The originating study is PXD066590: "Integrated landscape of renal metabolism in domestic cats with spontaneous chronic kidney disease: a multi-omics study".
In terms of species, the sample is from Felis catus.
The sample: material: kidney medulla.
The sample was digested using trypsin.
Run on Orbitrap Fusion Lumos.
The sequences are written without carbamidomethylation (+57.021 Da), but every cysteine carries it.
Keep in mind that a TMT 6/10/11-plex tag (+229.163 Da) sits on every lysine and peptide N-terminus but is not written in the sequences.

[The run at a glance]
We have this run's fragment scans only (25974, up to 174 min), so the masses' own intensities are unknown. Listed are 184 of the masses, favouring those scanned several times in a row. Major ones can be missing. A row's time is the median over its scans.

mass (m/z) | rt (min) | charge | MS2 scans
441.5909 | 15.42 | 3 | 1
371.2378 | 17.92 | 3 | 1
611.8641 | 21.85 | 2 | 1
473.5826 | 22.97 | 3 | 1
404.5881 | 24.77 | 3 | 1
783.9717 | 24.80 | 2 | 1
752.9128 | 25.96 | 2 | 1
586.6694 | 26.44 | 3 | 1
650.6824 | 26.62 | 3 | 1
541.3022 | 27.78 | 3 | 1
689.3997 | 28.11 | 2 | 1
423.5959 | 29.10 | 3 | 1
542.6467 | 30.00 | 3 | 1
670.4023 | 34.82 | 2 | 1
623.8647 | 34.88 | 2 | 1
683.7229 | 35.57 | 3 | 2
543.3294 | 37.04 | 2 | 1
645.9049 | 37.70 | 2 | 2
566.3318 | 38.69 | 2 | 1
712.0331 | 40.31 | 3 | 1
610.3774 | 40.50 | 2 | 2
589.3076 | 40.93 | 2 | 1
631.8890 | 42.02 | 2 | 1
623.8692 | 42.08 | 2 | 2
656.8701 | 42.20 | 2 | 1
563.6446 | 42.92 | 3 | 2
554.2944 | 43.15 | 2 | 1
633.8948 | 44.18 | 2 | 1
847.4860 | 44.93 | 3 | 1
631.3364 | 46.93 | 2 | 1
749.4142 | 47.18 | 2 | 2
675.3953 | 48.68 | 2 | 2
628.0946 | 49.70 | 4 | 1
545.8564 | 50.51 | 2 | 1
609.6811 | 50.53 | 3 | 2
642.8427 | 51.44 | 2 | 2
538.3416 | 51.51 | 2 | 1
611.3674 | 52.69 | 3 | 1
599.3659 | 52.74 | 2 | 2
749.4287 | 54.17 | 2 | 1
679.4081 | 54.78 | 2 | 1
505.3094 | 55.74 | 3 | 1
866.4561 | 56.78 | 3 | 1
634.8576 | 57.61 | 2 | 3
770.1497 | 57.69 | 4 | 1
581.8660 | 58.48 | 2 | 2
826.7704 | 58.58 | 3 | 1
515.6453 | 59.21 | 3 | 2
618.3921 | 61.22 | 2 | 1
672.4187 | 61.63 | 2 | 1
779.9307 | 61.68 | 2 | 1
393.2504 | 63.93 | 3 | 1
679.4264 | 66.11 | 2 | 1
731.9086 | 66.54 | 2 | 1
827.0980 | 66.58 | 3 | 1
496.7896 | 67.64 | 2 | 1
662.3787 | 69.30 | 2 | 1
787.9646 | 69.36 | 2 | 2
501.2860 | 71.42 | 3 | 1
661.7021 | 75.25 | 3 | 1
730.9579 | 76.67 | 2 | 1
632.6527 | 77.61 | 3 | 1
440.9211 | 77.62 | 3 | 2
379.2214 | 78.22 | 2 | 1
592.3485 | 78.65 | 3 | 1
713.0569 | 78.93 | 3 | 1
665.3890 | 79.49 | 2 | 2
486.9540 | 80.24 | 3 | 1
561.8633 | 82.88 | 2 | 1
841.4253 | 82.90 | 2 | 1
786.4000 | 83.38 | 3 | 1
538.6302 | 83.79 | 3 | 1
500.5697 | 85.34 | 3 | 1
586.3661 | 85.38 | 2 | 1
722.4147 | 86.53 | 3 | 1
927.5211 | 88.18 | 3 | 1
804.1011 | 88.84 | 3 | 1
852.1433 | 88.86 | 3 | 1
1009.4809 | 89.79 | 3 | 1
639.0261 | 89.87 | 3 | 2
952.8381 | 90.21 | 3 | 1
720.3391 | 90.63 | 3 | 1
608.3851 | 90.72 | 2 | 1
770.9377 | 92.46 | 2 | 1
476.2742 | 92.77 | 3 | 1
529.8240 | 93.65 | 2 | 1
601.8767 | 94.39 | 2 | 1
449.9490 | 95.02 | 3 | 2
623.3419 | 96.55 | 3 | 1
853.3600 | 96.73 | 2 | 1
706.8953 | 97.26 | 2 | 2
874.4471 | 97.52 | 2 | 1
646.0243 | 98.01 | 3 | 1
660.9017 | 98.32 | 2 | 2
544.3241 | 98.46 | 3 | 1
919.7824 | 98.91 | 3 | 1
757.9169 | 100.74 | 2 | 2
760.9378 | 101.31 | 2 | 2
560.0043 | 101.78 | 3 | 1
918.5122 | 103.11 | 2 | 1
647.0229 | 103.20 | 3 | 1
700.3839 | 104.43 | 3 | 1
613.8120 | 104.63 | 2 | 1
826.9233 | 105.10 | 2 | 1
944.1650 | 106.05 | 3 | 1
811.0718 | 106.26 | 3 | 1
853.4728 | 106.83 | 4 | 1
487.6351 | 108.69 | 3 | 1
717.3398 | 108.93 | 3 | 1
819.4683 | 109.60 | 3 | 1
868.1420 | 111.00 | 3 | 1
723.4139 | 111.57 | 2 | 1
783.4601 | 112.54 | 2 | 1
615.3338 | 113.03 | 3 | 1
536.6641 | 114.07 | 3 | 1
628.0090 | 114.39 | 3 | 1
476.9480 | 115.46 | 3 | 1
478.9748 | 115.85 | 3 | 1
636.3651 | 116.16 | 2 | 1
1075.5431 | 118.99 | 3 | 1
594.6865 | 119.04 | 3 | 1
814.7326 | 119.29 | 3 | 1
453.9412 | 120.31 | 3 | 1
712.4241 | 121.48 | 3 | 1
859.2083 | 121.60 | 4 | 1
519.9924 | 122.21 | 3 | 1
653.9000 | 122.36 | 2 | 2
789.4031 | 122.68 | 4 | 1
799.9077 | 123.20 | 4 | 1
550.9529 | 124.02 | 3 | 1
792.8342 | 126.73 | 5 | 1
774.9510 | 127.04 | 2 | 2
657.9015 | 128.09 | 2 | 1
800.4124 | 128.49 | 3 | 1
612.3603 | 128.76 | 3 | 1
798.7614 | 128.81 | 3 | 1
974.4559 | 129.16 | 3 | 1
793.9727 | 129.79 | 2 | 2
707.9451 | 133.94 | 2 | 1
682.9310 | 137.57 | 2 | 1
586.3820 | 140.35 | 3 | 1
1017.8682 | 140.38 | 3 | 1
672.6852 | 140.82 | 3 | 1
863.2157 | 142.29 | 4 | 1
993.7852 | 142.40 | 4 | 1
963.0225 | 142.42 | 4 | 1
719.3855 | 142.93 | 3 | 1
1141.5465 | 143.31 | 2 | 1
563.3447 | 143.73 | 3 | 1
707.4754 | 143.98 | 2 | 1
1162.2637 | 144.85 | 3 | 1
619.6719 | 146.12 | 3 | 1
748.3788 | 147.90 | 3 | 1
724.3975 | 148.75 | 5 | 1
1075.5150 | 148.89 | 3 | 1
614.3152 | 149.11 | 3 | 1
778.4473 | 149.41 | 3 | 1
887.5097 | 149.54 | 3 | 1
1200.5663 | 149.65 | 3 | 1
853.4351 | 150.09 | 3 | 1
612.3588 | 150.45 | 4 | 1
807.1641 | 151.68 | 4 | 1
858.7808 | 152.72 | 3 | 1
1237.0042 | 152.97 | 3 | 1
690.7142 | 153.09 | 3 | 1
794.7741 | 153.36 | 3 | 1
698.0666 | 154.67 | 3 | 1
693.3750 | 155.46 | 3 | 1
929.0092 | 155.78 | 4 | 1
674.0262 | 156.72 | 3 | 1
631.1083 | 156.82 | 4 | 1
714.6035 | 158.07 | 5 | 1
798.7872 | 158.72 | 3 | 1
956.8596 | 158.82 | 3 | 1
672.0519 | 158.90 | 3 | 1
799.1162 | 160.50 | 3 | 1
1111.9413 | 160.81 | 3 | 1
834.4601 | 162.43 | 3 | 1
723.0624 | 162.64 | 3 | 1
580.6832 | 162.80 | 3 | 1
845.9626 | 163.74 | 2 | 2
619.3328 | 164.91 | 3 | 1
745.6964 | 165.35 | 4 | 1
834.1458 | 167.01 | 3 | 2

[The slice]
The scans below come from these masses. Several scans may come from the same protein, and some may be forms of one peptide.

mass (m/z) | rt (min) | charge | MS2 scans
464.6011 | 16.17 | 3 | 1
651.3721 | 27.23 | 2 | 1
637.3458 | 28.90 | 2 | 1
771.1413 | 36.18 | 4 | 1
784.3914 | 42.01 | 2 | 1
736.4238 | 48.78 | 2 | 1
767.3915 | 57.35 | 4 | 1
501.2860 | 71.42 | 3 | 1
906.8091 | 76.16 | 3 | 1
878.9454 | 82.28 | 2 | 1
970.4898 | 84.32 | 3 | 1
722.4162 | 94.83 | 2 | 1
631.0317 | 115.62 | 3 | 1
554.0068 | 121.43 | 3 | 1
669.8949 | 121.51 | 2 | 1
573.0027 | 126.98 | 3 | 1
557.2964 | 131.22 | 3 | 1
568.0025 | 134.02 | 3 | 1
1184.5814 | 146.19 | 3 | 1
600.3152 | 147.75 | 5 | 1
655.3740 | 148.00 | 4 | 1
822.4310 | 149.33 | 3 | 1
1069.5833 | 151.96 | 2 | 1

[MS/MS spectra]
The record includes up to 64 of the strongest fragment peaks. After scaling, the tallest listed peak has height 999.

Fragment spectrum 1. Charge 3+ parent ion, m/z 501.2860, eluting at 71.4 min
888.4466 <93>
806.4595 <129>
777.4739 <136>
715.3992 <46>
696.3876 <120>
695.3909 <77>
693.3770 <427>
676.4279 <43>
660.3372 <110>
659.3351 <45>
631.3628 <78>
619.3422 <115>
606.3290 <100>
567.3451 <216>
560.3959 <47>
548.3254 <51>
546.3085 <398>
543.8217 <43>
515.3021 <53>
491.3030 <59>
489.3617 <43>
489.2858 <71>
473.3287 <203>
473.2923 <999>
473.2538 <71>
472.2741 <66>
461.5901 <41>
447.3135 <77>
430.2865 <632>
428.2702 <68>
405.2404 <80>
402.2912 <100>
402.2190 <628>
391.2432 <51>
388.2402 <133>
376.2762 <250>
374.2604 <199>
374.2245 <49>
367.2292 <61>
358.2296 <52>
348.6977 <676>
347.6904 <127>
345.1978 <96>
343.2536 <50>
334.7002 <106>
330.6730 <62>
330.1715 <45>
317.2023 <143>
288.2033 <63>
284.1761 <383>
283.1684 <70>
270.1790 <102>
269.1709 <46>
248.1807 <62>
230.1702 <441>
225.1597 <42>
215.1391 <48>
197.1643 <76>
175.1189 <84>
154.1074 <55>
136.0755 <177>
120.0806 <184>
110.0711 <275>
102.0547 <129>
What each peak is: 348.6977 is b4++, 430.2865 is y2-NH3, 230.1702 is cleaved tag, 693.3770 is y4, 284.1761 is b3++, 110.0711 is imm H, 376.2762 is y1, 567.3451 is b3, 102.0547 is imm E, 806.4595 is y5, 696.3876 is b4, 405.2404 is b5++, 447.3135 is y2, 343.2536 is b1
Candidates:
1. LHSELDMAK, probability 90%
2. LSHELDMAK, probability 10%
The order of two neighbouring residues is in doubt.

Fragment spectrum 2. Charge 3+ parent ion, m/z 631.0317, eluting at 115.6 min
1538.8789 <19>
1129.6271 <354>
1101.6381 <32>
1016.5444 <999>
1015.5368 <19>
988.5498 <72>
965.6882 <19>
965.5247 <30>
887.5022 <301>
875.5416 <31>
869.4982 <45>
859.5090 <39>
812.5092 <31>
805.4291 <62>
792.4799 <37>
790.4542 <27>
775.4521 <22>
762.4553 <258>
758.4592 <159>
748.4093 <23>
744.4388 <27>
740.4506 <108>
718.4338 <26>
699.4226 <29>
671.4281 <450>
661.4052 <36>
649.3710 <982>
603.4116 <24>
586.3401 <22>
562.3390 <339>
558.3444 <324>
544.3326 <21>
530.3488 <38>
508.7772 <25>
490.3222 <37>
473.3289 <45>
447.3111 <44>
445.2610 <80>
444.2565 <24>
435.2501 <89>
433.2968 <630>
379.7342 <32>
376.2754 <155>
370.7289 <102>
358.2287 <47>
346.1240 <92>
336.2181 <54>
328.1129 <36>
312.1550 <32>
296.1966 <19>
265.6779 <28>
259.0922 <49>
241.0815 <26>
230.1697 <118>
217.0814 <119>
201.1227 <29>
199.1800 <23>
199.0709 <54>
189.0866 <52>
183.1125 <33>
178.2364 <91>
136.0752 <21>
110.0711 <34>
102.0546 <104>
What each peak is: 1016.5444 is b7, 649.3710 is y4, 433.2968 is y2, 671.4281 is b4, 1129.6271 is b8, 562.3390 is y3, 558.3444 is b3, 887.5022 is b6, 762.4553 is y5, 758.4592 is b5, 376.2754 is y1, 217.0814 is internal-SE, 230.1697 is cleaved tag, 740.4506 is b5-H2O, 102.0546 is imm E, 346.1240 is internal-SEE, 445.2610 is b2, 988.5498 is a7, 199.0709 is internal-SE-H2O, 189.0866 is internal-SE-CO, 259.0922 is internal-EE, 358.2287 is b1, 869.4982 is b6-H2O, 859.5090 is a6, 530.3488 is a3, 328.1129 is internal-SEE-H2O, 183.1125 is internal-SI-H2O, 1101.6381 is a8, 875.5416 is y6, 201.1227 is internal-SI, 744.4388 is y5-H2O, 241.0815 is internal-EE-H2O, 544.3326 is y3-H2O
Candidates:
1. QSIISEELISEGK, probability 99%

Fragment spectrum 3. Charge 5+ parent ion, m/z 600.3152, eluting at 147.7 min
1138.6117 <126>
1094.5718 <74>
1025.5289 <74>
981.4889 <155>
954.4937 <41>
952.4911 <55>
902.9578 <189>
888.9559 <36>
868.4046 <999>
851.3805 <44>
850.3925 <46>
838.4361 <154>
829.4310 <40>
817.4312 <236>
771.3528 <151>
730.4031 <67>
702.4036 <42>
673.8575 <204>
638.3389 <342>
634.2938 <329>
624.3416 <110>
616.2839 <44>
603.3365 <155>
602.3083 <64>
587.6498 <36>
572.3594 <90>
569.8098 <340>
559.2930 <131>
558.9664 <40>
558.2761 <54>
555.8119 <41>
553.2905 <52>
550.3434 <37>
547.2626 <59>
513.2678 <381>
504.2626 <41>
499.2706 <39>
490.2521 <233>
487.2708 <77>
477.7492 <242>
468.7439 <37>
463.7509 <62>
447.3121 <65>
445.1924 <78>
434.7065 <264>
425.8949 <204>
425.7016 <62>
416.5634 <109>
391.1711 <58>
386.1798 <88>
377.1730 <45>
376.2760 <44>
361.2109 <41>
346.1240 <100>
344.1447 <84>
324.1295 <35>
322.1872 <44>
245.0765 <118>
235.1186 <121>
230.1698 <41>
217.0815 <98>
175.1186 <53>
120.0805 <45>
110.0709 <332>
What each peak is: 868.4046 is y7, 513.2678 is b7++, 638.3389 is b9++, 569.8098 is b8++, 110.0709 is imm H, 634.2938 is y5, 434.7065 is y7++, 477.7492 is b6++, 817.4312 is b5, 490.2521 is b2, 673.8575 is b10++, 425.8949 is b9+++, 902.9578 is b14++, 603.3365 is b3, 981.4889 is y8, 838.4361 is b13++, 771.3528 is y6, 559.2930 is b13+++, 1138.6117 is b8, 235.1186 is internal-PH, 245.0765 is internal-DE, 346.1240 is internal-TDE, 217.0815 is internal-TD, 386.1798 is y6++, 344.1447 is internal-DEV, 445.1924 is internal-TDEV, 487.2708 is b11+++, 1025.5289 is b7, 1094.5718 is y9, 730.4031 is b11++, 602.3083 is b14+++, 425.7016 is y7-H2O++, 547.2626 is y4, 952.4911 is b15++, 175.1186 is y1, 850.3925 is y7-H2O, 377.1730 is y6-H2O++, 322.1872 is internal-HAL, 851.3805 is y7-NH3, 616.2839 is y5-H2O, 702.4036 is b4, 504.2626 is b7-H2O++, 361.2109 is b1, 954.4937 is b6, 230.1698 is cleaved tag, 829.4310 is b13-H2O++, 468.7439 is b6-H2O++, 324.1295 is internal-DHA
Candidates:
1. MEIVDHALHALTDEVIIPHSGWER, probability 99%

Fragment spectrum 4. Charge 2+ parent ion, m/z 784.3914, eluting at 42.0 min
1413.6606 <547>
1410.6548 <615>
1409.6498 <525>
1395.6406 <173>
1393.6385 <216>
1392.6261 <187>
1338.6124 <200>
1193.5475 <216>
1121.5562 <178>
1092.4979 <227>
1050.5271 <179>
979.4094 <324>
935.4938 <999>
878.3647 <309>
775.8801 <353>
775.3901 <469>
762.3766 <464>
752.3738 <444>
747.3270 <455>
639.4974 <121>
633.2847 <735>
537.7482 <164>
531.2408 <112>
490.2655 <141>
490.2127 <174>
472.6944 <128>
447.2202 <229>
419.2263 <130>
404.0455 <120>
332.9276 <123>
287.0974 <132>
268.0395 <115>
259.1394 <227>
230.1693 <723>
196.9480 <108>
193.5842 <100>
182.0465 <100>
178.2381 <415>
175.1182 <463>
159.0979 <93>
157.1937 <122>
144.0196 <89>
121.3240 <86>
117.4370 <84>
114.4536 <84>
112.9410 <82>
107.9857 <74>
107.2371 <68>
What each peak is: 935.4938 is y8, 633.2847 is b4, 230.1693 is cleaved tag, 775.3901 is p-H2O++, 175.1182 is y1, 747.3270 is b5, 775.8801 is p-NH3++, 979.4094 is b7, 878.3647 is b6, 447.2202 is b2, 1092.4979 is b8, 259.1394 is y2-NH3, 1193.5475 is b9, 1050.5271 is y9, 1121.5562 is y10, 490.2655 is a3, 419.2263 is a2
Candidates:
1. GCADNMTLTVTR, probability 99%

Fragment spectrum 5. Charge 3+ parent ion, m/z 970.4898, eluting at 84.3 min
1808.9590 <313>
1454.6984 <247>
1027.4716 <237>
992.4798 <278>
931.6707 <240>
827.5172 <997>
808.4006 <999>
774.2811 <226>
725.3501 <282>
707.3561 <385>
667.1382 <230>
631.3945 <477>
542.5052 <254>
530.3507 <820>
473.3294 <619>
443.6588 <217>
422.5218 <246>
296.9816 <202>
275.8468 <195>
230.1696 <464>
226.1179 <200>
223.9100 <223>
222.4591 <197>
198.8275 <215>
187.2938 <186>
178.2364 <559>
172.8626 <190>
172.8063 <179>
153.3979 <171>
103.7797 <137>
What each peak is: 808.4006 is b5, 827.5172 is y6, 530.3507 is y3, 473.3294 is y2, 631.3945 is y4, 230.1696 is cleaved tag, 707.3561 is b4, 992.4798 is b7, 226.1179 is internal-PAG
Candidates:
1. EQGYTPSGTGNQNPAGMYPVTGPK, probability 90%

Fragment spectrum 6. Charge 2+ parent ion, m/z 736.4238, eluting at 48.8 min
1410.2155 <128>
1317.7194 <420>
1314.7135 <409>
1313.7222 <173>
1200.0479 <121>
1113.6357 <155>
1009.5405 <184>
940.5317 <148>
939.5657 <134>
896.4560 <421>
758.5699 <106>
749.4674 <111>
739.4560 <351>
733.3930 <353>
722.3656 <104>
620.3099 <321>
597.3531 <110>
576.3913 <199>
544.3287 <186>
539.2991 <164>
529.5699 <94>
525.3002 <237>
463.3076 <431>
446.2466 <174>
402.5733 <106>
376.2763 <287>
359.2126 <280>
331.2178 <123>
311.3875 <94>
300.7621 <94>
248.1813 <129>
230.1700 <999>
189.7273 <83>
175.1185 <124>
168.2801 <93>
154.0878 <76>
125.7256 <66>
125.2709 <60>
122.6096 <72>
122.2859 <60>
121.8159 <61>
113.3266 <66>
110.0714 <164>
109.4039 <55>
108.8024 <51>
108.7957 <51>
What each peak is: 230.1700 is cleaved tag, 463.3076 is y2, 896.4560 is b6, 733.3930 is b5, 739.4560 is y4, 620.3099 is b4, 376.2763 is y1, 359.2126 is b1, 576.3913 is y3, 1009.5405 is b7, 446.2466 is b2, 1113.6357 is y8, 939.5657 is y6, 331.2178 is a1
Candidates:
1. ESSSIYISK, probability 99%

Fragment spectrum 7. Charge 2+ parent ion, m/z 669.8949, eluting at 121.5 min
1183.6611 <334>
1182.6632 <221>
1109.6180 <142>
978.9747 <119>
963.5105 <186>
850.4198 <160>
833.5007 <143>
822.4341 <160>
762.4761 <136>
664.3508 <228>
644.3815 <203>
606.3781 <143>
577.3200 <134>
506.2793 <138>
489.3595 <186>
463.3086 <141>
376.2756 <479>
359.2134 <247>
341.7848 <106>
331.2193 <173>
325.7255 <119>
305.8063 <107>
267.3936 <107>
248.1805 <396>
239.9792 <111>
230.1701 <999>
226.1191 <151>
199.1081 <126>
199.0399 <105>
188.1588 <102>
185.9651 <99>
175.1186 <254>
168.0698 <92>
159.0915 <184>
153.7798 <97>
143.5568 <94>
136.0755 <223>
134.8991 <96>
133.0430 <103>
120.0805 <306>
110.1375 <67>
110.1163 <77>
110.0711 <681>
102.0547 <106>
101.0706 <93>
What each peak is: 230.1701 is cleaved tag, 376.2756 is y1, 120.0805 is imm F, 359.2134 is b1, 664.3508 is b4, 963.5105 is b6, 489.3595 is y2, 159.0915 is imm W, 331.2193 is a1, 822.4341 is a5, 850.4198 is b5, 833.5007 is y5, 506.2793 is b2, 762.4761 is y4, 577.3200 is b3, 102.0547 is imm E
Candidates:
1. EFASWLK, probability 95%

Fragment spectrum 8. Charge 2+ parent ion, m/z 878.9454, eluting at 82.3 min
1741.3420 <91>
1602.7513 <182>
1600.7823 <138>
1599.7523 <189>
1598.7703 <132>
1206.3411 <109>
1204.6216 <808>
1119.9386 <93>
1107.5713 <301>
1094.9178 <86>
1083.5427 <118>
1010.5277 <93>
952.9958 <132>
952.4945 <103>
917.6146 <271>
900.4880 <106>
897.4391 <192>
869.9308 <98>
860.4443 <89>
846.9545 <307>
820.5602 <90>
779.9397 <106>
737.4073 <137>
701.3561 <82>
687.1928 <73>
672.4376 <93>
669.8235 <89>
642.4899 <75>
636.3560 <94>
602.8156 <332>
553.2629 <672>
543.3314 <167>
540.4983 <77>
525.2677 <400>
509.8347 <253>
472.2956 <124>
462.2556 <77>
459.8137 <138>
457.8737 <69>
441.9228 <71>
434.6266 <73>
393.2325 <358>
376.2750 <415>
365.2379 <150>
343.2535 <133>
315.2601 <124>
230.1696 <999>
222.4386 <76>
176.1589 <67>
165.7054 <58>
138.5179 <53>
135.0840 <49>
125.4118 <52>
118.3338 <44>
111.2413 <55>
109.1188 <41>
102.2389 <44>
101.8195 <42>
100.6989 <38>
What each peak is: 230.1696 is cleaved tag, 1204.6216 is y8, 553.2629 is b2, 376.2750 is y1, 525.2677 is a2, 393.2325 is b1, 602.8156 is y8++, 1107.5713 is y7, 897.4391 is y5, 365.2379 is a1, 737.4073 is y4, 869.9308 is p-H2O++, 636.3560 is y3, 1010.5277 is y6, 860.4443 is b5
Candidates:
1. YCPPLCTMEK, probability 99%

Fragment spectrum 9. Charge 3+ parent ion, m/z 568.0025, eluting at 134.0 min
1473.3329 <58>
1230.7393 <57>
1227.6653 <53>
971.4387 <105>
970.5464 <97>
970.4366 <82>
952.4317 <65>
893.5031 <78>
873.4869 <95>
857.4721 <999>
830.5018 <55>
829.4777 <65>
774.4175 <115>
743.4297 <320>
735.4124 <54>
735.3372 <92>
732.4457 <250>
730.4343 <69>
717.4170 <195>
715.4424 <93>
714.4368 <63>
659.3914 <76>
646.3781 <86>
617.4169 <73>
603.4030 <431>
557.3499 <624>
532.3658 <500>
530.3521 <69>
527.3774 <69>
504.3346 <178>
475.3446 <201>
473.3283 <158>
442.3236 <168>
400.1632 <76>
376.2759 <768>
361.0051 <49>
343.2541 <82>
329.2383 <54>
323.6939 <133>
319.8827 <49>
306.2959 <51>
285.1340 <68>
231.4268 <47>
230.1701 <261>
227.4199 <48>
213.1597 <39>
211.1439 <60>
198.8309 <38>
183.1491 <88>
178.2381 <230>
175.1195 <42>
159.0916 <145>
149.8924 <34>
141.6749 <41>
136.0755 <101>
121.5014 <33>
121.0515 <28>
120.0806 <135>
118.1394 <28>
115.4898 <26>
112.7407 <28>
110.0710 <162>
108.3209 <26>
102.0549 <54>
What each peak is: 857.4721 is b5, 376.2759 is y1, 557.3499 is b3, 532.3658 is y3, 603.4030 is y4, 743.4297 is b4, 230.1701 is cleaved tag, 732.4457 is y5, 475.3446 is y2, 442.3236 is b2, 159.0916 is imm W, 343.2541 is b1, 829.4777 is a5, 714.4368 is y5-H2O, 102.0549 is imm E, 1227.6653 is b9
Candidates:
1. LVDWNLEAGVK, probability 99%

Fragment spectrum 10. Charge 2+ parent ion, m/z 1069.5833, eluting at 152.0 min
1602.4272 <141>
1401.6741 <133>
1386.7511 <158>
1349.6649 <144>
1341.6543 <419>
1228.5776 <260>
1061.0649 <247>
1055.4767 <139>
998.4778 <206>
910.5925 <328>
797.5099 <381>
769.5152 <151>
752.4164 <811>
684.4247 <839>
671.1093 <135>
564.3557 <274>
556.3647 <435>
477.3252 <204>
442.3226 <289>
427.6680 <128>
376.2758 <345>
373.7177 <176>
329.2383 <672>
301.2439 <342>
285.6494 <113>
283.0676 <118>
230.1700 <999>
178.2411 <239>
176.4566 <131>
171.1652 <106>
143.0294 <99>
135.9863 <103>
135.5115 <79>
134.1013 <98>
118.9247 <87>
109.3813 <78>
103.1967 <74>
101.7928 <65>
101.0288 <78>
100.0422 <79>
What each peak is: 230.1700 is cleaved tag, 684.4247 is b4, 752.4164 is y5, 329.2383 is b1, 556.3647 is b3, 1341.6543 is y10, 797.5099 is b5, 376.2758 is y1, 301.2439 is a1, 910.5925 is b6, 442.3226 is b2, 564.3557 is y3, 1228.5776 is y9, 1061.0649 is p-NH3++, 998.4778 is y7, 477.3252 is y2, 1386.7511 is b10, 769.5152 is a5
Candidates:
1. VINQILTEMDGMSTK, probability 99%

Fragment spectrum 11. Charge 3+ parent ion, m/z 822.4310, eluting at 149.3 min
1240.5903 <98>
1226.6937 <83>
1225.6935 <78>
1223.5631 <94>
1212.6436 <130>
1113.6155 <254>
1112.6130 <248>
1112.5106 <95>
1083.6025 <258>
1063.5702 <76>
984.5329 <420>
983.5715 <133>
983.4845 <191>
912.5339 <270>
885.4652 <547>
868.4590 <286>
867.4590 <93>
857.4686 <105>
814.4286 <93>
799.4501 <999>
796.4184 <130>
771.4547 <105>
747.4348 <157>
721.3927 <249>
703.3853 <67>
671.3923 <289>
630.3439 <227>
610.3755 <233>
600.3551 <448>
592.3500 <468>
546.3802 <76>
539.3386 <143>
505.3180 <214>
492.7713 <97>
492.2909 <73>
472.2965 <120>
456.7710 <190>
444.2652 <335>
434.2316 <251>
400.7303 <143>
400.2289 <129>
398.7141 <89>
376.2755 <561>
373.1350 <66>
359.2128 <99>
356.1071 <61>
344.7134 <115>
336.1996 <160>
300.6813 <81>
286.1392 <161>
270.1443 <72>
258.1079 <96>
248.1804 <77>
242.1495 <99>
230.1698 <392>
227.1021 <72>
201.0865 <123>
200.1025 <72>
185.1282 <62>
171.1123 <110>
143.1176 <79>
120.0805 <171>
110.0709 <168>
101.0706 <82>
What each peak is: 799.4501 is b5, 376.2755 is y1, 592.3500 is y3, 600.3551 is b3, 230.1698 is cleaved tag, 671.3923 is b4, 868.4590 is y5, 912.5339 is b6, 1113.6155 is b8 M+1, 721.3927 is y4, 1112.6130 is b8, 505.3180 is y2, 983.4845 is y6, 120.0805 is imm F, 983.5715 is b7, 201.0865 is internal-AE, 472.2965 is b2, 771.4547 is a5, 242.1495 is internal-LQ, 359.2128 is b1, 1240.5903 is y8, 258.1079 is internal-QE, 1223.5631 is y8-NH3, 1226.6937 is b9 M+1, 101.0706 is imm Q, 1225.6935 is b9, 200.1025 is internal-QA, 703.3853 is y4-H2O, 373.1350 is internal-QED, 185.1282 is internal-IA
Candidates:
1. ELQAQIAELQEDFESEK, probability 99%

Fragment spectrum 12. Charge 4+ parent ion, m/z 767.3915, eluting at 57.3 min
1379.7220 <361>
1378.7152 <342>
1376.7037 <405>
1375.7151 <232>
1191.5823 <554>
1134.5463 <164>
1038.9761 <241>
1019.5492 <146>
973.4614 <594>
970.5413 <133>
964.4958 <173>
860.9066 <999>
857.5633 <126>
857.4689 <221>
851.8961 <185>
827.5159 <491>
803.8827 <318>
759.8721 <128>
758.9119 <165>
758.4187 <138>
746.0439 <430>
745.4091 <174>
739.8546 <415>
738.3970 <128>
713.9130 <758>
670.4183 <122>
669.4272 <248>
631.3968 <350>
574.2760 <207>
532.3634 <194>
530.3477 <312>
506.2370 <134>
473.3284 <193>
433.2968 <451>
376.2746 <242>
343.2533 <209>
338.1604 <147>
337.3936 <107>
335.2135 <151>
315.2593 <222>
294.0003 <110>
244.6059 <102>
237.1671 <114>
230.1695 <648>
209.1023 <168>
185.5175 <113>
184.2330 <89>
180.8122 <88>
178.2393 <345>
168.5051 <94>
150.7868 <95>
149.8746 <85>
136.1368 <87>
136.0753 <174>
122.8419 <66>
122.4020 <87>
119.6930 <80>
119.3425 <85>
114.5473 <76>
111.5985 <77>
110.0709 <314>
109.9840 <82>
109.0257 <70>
Relative to scan 5, this peptide measures about 157.09 Da heavier. Shared peaks include that scan's y2, y3, y4 and y6.
What each peak is: 860.9066 is b14++, 230.1695 is cleaved tag, 973.4614 is b17++, 827.5159 is y6, 739.8546 is b12++, 631.3968 is y4, 803.8827 is b13++, 530.3477 is y3, 376.2746 is y1, 1038.9761 is b18++, 473.3284 is y2, 851.8961 is b14-H2O++, 136.0753 is imm Y, 964.4958 is b6, 237.1671 is y2++
Candidates:
1. REQGYTPSGTGN(deam)QNPAGMYPVTGPK, probability 80%

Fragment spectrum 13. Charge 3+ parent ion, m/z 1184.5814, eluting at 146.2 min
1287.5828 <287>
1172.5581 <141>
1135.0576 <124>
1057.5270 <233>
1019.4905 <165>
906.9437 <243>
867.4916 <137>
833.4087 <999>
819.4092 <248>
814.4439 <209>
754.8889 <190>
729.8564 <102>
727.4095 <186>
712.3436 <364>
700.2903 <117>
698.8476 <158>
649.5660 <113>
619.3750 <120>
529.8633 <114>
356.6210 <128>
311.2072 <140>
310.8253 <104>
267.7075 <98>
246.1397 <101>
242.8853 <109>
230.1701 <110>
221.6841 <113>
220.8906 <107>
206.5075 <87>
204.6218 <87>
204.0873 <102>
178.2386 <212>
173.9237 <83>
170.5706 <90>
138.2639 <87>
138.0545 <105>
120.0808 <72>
What each peak is: 833.4087 is b12++, 712.3436 is b10++, 1287.5828 is y12, 906.9437 is b13++, 1057.5270 is y10, 814.4439 is y8, 727.4095 is y7, 1019.4905 is b16++, 1172.5581 is y11, 230.1701 is cleaved tag, 120.0808 is imm F
Candidates:
1. QFRPPMGGYCLEFPAGLIDDNESPEAAALR isolated at M+1, probability 90%

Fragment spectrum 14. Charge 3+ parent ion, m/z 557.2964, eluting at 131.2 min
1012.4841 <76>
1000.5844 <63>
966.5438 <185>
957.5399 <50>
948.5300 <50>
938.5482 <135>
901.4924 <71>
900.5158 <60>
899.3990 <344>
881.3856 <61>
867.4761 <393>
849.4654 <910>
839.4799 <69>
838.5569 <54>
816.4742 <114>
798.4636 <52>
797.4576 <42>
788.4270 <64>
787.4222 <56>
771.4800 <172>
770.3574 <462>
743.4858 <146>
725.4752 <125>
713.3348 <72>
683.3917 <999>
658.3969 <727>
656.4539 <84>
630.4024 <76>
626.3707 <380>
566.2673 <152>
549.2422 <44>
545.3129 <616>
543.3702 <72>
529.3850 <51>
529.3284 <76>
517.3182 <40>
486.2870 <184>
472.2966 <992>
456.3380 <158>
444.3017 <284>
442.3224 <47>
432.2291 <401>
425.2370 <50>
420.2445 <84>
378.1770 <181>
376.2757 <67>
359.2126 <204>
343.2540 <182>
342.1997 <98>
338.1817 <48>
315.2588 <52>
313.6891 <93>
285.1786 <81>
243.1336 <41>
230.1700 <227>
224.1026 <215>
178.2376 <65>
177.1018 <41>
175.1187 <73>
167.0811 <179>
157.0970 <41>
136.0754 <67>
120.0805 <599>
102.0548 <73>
What each peak is: 658.3969 is b4, 545.3129 is b3, 120.0805 is imm F, 770.3574 is y6, 432.2291 is b2, 899.3990 is y7, 230.1700 is cleaved tag, 771.4800 is b5, 566.2673 is y4, 743.4858 is a5, 342.1997 is internal-DLL, 1012.4841 is y8, 630.4024 is a4, 102.0548 is imm E, 175.1187 is y1, 713.3348 is y5, 136.0754 is imm Y, 881.3856 is y7-H2O, 900.5158 is b6, 957.5399 is b7, 338.1817 is y2, 549.2422 is y4-NH3, 517.3182 is a3
Candidates:
1. SDLLLEGFNNYR, probability 99%

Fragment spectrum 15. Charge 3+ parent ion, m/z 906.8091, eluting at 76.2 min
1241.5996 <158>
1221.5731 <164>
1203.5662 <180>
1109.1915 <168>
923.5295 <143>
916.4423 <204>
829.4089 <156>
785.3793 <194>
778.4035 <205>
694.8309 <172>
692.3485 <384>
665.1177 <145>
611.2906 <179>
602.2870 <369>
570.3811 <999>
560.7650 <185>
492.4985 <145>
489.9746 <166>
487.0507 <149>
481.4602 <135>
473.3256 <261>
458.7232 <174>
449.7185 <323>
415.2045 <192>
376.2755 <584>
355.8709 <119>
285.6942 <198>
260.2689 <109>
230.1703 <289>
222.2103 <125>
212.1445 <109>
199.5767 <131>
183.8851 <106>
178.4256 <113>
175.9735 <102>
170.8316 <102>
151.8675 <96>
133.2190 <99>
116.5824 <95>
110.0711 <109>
What each peak is: 570.3811 is y3, 376.2755 is y1, 692.3485 is b4, 602.2870 is b9-H2O++, 449.7185 is b6-H2O++, 230.1703 is cleaved tag, 473.3256 is y2, 916.4423 is b6, 285.6942 is y3++, 415.2045 is b5++, 560.7650 is b8++, 1203.5662 is b9-H2O, 611.2906 is b9++, 458.7232 is b6++, 1221.5731 is b9, 829.4089 is b5, 110.0711 is imm H
Candidates:
1. METTHSFGTPSISVSTQQPPK, probability 90%

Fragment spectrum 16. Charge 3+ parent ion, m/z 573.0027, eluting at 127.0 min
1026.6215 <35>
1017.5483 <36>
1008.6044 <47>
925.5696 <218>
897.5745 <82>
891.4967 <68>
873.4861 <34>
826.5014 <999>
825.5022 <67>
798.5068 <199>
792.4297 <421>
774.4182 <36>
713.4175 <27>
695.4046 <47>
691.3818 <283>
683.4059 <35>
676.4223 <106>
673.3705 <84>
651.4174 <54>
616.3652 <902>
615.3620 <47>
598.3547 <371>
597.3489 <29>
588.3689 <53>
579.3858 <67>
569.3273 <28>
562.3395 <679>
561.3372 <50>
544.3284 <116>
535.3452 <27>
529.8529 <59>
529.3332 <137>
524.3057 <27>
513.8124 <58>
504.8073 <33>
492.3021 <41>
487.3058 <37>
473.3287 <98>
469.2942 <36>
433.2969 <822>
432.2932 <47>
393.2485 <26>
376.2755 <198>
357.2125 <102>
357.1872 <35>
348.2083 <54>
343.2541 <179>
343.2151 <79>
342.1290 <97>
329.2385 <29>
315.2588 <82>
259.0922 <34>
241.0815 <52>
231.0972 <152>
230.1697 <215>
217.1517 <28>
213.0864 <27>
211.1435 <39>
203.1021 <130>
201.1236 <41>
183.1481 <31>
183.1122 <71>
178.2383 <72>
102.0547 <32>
What each peak is: 826.5014 is b5, 616.3652 is b3, 433.2969 is y2, 562.3395 is y3, 792.4297 is y5, 598.3547 is b3-H2O, 691.3818 is y4, 925.5696 is b6, 230.1697 is cleaved tag, 798.5068 is a5, 376.2755 is y1, 343.2541 is b1, 231.0972 is internal-TE, 529.3332 is b2, 203.1021 is internal-TE-CO, 544.3284 is y3-H2O, 673.3705 is y4-H2O, 897.5745 is a6, 315.2588 is a1, 183.1122 is internal-VT-H2O, 891.4967 is y6, 588.3689 is a3, 241.0815 is internal-EE-H2O, 695.4046 is b4-H2O, 1008.6044 is b7-H2O, 201.1236 is internal-VT, 211.1435 is internal-PL, 774.4182 is y5-H2O, 1026.6215 is b7, 259.0922 is internal-EE, 873.4861 is y6-H2O, 102.0547 is imm E, 183.1481 is internal-PL-CO, 217.1517 is y2++, 213.0864 is internal-TE-H2O, 713.4175 is b4
Candidates:
1. IWSPLVTEEGK, probability 99%

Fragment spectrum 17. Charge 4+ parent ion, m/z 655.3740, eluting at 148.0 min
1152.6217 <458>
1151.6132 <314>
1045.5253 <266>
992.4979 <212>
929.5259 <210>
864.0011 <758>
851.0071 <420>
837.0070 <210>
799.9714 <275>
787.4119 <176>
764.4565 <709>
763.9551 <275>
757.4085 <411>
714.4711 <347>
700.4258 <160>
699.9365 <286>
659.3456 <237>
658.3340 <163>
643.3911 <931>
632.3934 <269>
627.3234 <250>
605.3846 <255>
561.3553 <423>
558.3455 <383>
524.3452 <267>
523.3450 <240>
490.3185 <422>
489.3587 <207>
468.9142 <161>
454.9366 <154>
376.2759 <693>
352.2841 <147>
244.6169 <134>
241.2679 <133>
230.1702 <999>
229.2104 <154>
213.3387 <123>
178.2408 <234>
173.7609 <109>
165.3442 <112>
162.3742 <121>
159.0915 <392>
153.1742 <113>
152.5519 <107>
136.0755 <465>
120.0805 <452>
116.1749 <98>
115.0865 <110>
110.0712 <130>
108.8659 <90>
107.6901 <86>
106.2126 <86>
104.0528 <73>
What each peak is: 230.1702 is cleaved tag, 643.3911 is b7++, 864.0011 is b11++, 764.4565 is b9++, 376.2759 is y1, 561.3553 is y3, 490.3185 is y2, 699.9365 is b8++, 799.9714 is b10++, 632.3934 is y4, 929.5259 is b12++, 104.0528 is imm M
Candidates:
1. LEIDLKDLEAQMEAANK, probability 99%

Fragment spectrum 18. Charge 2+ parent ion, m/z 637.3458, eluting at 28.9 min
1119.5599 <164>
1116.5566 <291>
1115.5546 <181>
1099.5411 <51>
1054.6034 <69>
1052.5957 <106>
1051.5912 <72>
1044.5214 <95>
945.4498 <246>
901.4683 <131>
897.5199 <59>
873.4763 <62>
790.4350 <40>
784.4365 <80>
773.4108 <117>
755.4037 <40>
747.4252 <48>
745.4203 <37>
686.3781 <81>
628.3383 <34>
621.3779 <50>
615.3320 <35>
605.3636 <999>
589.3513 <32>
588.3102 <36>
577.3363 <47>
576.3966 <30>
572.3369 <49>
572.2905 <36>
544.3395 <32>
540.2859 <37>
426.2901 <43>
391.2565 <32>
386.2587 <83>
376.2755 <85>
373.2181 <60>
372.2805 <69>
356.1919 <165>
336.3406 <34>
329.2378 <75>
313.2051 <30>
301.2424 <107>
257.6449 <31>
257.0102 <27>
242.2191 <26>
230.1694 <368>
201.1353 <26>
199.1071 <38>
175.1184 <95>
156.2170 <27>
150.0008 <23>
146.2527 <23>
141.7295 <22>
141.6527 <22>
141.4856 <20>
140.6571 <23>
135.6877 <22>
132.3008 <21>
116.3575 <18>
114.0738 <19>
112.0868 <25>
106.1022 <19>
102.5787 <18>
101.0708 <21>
What each peak is: 230.1694 is cleaved tag, 945.4498 is y8, 356.1919 is y3-NH3, 901.4683 is b6, 773.4108 is b5, 301.2424 is a1, 175.1184 is y1, 386.2587 is b2, 686.3781 is b4, 329.2378 is b1, 873.4763 is a6, 373.2181 is y3, 572.3369 is b3, 755.4037 is b5-H2O, 745.4203 is a5, 588.3102 is y5, 628.3383 is p-H2O++, 544.3395 is a3, 112.0868 is imm R-NH3, 101.0708 is imm Q
Candidates:
1. VGWNSQPTR, probability 99%

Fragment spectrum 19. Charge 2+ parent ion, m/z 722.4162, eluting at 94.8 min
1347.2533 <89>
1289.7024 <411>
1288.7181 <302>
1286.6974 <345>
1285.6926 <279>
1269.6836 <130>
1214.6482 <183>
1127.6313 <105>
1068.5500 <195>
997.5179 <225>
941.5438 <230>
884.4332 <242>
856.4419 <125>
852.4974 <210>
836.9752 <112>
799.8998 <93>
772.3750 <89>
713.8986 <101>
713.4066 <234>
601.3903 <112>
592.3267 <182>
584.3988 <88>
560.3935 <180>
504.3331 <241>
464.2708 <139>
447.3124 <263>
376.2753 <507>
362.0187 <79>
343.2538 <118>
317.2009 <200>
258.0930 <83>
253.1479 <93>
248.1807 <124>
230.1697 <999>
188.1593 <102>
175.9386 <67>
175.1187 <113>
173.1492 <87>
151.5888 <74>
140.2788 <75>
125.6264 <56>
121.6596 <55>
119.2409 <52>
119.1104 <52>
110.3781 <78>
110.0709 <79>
What each peak is: 230.1697 is cleaved tag, 376.2753 is y1, 447.3124 is y2, 884.4332 is b5, 713.4066 is p-H2O++, 997.5179 is b6, 852.4974 is y5, 317.2009 is b1, 1068.5500 is b7, 592.3267 is b3, 560.3935 is y3, 464.2708 is b2, 856.4419 is a5, 1127.6313 is y7, 713.8986 is p-NH3++
Candidates:
1. SFQEYLAK, probability 99%

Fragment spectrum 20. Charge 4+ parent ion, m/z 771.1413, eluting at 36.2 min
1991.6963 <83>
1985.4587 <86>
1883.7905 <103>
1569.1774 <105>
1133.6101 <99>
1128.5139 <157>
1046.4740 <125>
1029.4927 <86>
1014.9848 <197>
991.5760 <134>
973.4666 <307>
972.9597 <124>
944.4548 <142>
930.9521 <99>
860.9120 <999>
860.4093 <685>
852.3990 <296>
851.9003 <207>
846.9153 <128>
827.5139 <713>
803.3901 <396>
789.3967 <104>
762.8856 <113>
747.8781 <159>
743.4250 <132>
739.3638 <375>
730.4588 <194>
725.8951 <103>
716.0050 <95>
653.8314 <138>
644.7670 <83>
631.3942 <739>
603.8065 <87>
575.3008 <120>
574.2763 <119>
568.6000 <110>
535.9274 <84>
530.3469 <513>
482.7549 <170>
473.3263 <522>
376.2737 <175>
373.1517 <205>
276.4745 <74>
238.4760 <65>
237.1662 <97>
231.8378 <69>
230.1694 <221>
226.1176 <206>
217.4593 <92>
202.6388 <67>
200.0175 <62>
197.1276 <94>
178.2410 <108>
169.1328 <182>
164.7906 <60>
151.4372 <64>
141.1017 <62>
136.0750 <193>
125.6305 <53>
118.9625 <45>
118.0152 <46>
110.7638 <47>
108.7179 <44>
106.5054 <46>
Against scan 5, the neutral mass is about 172.09 Da heavier. Shared peaks include that scan's y2, y3, y4 and y6.
What each peak is: 860.9120 is b14++ M+1, 631.3942 is y4, 827.5139 is y6, 860.4093 is b14++, 473.3263 is y2, 530.3469 is y3, 803.3901 is b13++, 739.3638 is b12++, 852.3990 is b14-NH3++ M+1, 230.1694 is cleaved tag, 851.9003 is b14-NH3++, 226.1176 is internal-PAG, 373.1517 is internal-PAGM(ox), 730.4588 is y5, 136.0750 is imm Y, 169.1328 is internal-PV-CO, 376.2737 is y1, 482.7549 is b6++, 944.4548 is b16++, 653.8314 is b10++, 1046.4740 is b18++, 972.9597 is b17++, 237.1662 is y2++, 197.1276 is internal-PV
Candidates:
1. REQGYTPSGTGNQNPAGM(ox)YPVTGPK, probability 99%

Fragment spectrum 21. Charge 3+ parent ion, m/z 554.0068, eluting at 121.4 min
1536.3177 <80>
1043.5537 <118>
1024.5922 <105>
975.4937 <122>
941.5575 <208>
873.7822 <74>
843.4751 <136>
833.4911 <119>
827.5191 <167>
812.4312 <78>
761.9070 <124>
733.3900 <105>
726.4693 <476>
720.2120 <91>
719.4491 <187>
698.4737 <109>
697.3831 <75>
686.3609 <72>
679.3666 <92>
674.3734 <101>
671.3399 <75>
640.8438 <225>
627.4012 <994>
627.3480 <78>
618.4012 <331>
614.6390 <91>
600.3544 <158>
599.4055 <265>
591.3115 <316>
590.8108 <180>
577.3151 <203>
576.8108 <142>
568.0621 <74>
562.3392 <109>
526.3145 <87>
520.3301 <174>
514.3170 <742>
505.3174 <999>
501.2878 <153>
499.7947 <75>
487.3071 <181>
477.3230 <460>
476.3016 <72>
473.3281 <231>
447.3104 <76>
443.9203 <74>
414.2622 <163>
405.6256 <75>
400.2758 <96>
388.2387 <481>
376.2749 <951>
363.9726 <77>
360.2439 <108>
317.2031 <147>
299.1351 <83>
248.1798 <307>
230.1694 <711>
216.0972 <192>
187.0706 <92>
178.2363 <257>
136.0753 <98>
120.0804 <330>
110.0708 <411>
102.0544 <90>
What each peak is: 505.3174 is y2, 627.4012 is b4, 376.2749 is y1, 514.3170 is b3, 230.1694 is cleaved tag, 726.4693 is b5, 618.4012 is y3, 599.4055 is a4, 941.5575 is b7, 216.0972 is internal-TN, 719.4491 is y4, 487.3071 is y2-H2O, 827.5191 is b6, 833.4911 is y5, 698.4737 is a5, 1024.5922 is b8-H2O, 400.2758 is b2, 102.0544 is imm E
Candidates:
1. LGNLVTNTLEK, probability 99%

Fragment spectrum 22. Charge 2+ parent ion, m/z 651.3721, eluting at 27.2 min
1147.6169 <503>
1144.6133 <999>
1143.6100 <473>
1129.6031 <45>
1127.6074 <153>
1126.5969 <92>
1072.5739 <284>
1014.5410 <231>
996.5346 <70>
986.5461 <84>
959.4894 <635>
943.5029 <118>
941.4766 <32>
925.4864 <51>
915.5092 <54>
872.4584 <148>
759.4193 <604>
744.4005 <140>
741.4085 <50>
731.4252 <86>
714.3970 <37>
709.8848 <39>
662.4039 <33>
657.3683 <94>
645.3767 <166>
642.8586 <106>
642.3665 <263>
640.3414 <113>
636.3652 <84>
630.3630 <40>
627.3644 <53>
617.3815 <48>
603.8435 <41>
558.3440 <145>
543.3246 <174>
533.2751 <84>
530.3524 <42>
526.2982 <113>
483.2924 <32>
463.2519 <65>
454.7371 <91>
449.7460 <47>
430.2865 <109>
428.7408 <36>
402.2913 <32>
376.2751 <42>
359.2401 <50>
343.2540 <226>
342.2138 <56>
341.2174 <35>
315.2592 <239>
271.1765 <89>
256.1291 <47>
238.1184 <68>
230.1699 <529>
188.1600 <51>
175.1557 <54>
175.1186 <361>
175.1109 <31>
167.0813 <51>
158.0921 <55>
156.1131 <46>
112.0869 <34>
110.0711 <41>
What each peak is: 959.4894 is y9, 759.4193 is b5, 230.1699 is cleaved tag, 175.1186 is y1, 642.3665 is p-H2O++, 315.2592 is a1, 1014.5410 is b8, 343.2540 is b1, 543.3246 is y5, 645.3767 is b4, 872.4584 is y8, 558.3440 is b3, 744.4005 is y7, 943.5029 is b7, 526.2982 is y5-NH3, 640.3414 is y6-NH3, 430.2865 is b2, 642.8586 is p-NH3++, 657.3683 is y6, 271.1765 is y2-NH3, 731.4252 is a5, 986.5461 is a8, 996.5346 is b8-H2O, 238.1184 is internal-PSA-H2O, 342.2138 is y3-NH3, 158.0921 is y1-NH3, 915.5092 is a7, 627.3644 is b4-H2O, 925.4864 is b7-H2O, 741.4085 is b5-H2O, 359.2401 is y3, 617.3815 is a4, 256.1291 is internal-PSA, 530.3524 is a3, 112.0869 is imm R-NH3, 941.4766 is y9-H2O, 402.2913 is a2
Candidates:
1. LSQSNPSALR, probability 99%

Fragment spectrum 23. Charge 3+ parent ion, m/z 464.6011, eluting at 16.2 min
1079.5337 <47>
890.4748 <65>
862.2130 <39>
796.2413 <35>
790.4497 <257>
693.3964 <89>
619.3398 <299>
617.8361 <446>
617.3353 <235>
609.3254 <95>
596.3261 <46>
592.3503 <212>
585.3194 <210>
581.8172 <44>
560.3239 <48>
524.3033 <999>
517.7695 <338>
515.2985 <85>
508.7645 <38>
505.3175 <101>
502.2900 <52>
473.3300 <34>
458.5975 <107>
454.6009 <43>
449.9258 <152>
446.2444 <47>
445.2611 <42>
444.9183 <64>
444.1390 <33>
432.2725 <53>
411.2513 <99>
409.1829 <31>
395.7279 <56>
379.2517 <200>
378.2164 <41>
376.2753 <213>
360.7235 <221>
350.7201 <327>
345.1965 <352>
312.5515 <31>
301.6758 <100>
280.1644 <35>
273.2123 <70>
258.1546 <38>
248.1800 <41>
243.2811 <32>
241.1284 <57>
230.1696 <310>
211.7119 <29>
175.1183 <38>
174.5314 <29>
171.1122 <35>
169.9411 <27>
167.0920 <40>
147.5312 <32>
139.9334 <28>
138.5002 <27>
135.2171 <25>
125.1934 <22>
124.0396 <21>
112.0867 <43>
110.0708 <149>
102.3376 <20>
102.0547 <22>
What each peak is: 524.3033 is y7++, 345.1965 is b1, 230.1696 is cleaved tag, 790.4497 is y5, 376.2753 is y1, 592.3503 is y3, 585.3194 is b3-NH3, 458.5975 is p-H2O+++, 505.3175 is y2, 301.6758 is b3++, 693.3964 is y4, 515.2985 is y7-H2O++, 395.7279 is y5++, 446.2444 is b2, 112.0867 is imm R-NH3, 508.7645 is b7++, 102.0547 is imm E
Candidates:
1. DTRPTSEK, probability 99%

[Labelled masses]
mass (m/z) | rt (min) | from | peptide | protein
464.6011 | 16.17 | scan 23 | DTRPTSEK | PGM3
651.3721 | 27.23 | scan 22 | LSQSNPSALR | VCP
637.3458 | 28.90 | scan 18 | VGWNSQPTR | ACAD8
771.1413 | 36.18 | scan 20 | REQGYTPSGTGNQNPAGM(ox)YPVTGPK | LPP
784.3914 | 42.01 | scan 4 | GCADNMTLTVTR | PDLIM1
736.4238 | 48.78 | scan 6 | ESSSIYISK | UGDH
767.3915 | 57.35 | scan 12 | REQGYTPSGTGN(deam)QNPAGMYPVTGPK (uncertain) | LPP, if the peptide is right
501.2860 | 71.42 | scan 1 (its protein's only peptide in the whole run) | LHSELDMAK | TOM1L1 (rests on one peptide)
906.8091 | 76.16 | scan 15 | METTHSFGTPSISVSTQQPPK | LPP
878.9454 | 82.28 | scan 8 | YCPPLCTMEK | ACAD8
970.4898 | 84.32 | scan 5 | EQGYTPSGTGNQNPAGMYPVTGPK | LPP
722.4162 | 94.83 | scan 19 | SFQEYLAK | GNL1
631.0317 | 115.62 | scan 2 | QSIISEELISEGK | NUDT5
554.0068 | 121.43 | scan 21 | LGNLVTNTLEK | BROX
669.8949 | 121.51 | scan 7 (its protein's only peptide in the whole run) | EFASWLK | Urea transporter 1 (A0ABI7XTL5) (rests on one peptide)
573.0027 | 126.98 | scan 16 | IWSPLVTEEGK | PDLIM1
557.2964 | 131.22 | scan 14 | SDLLLEGFNNYR | MYH10
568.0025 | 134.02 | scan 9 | LVDWNLEAGVK | HIBADH
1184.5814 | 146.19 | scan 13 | QFRPPMGGYCLEFPAGLIDDNESPEAAALR isolated at M+1 | NUDT5
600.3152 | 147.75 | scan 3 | MEIVDHALHALTDEVIIPHSGWER | CTNND1
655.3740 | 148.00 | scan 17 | LEIDLKDLEAQMEAANK | MYH10
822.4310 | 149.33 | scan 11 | ELQAQIAELQEDFESEK | MYH10
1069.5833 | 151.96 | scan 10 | VINQILTEMDGMSTK | VCP

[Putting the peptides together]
- Scans 2 and 13: 2 peptides of Nudix hydrolase domain-containing protein (NUDT5, A0ABI7Z1V7). These scans cover residues 15-27 and 82-111 of its 219 residues.
- Scans 4 and 16: 2 peptides of PDZ and LIM domain 1 (PDLIM1, A0ABI7XWP8). These scans cover residues 106-117 and 122-132 of its 363 residues.
- Scans 5, 15 and 20: 3 peptides of LIM zinc-binding domain-containing protein (LPP, A0ABI8AAJ6). These scans cover residues 46-66 and 353-377 of its 637 residues. Scan 12 may belong here too.
- Scans 8 and 18: 2 peptides of Acyl-CoA dehydrogenase family member 8 (ACAD8, A0ABI7XAX1). These scans cover residues 145-154 and 236-244 of its 415 residues.
- Scans 10 and 22: 2 peptides of Transitional endoplasmic reticulum ATPase (VCP, A0ABI7XMA1). These scans cover residues 456-465 and 593-607 of its 747 residues.
- Scans 11, 14 and 17: 3 peptides of Myosin heavy chain 10 (MYH10, A0ABI7Z1Y0). These scans cover residues 297-308, 1136-1152 and 1643-1659 of its 2026 residues.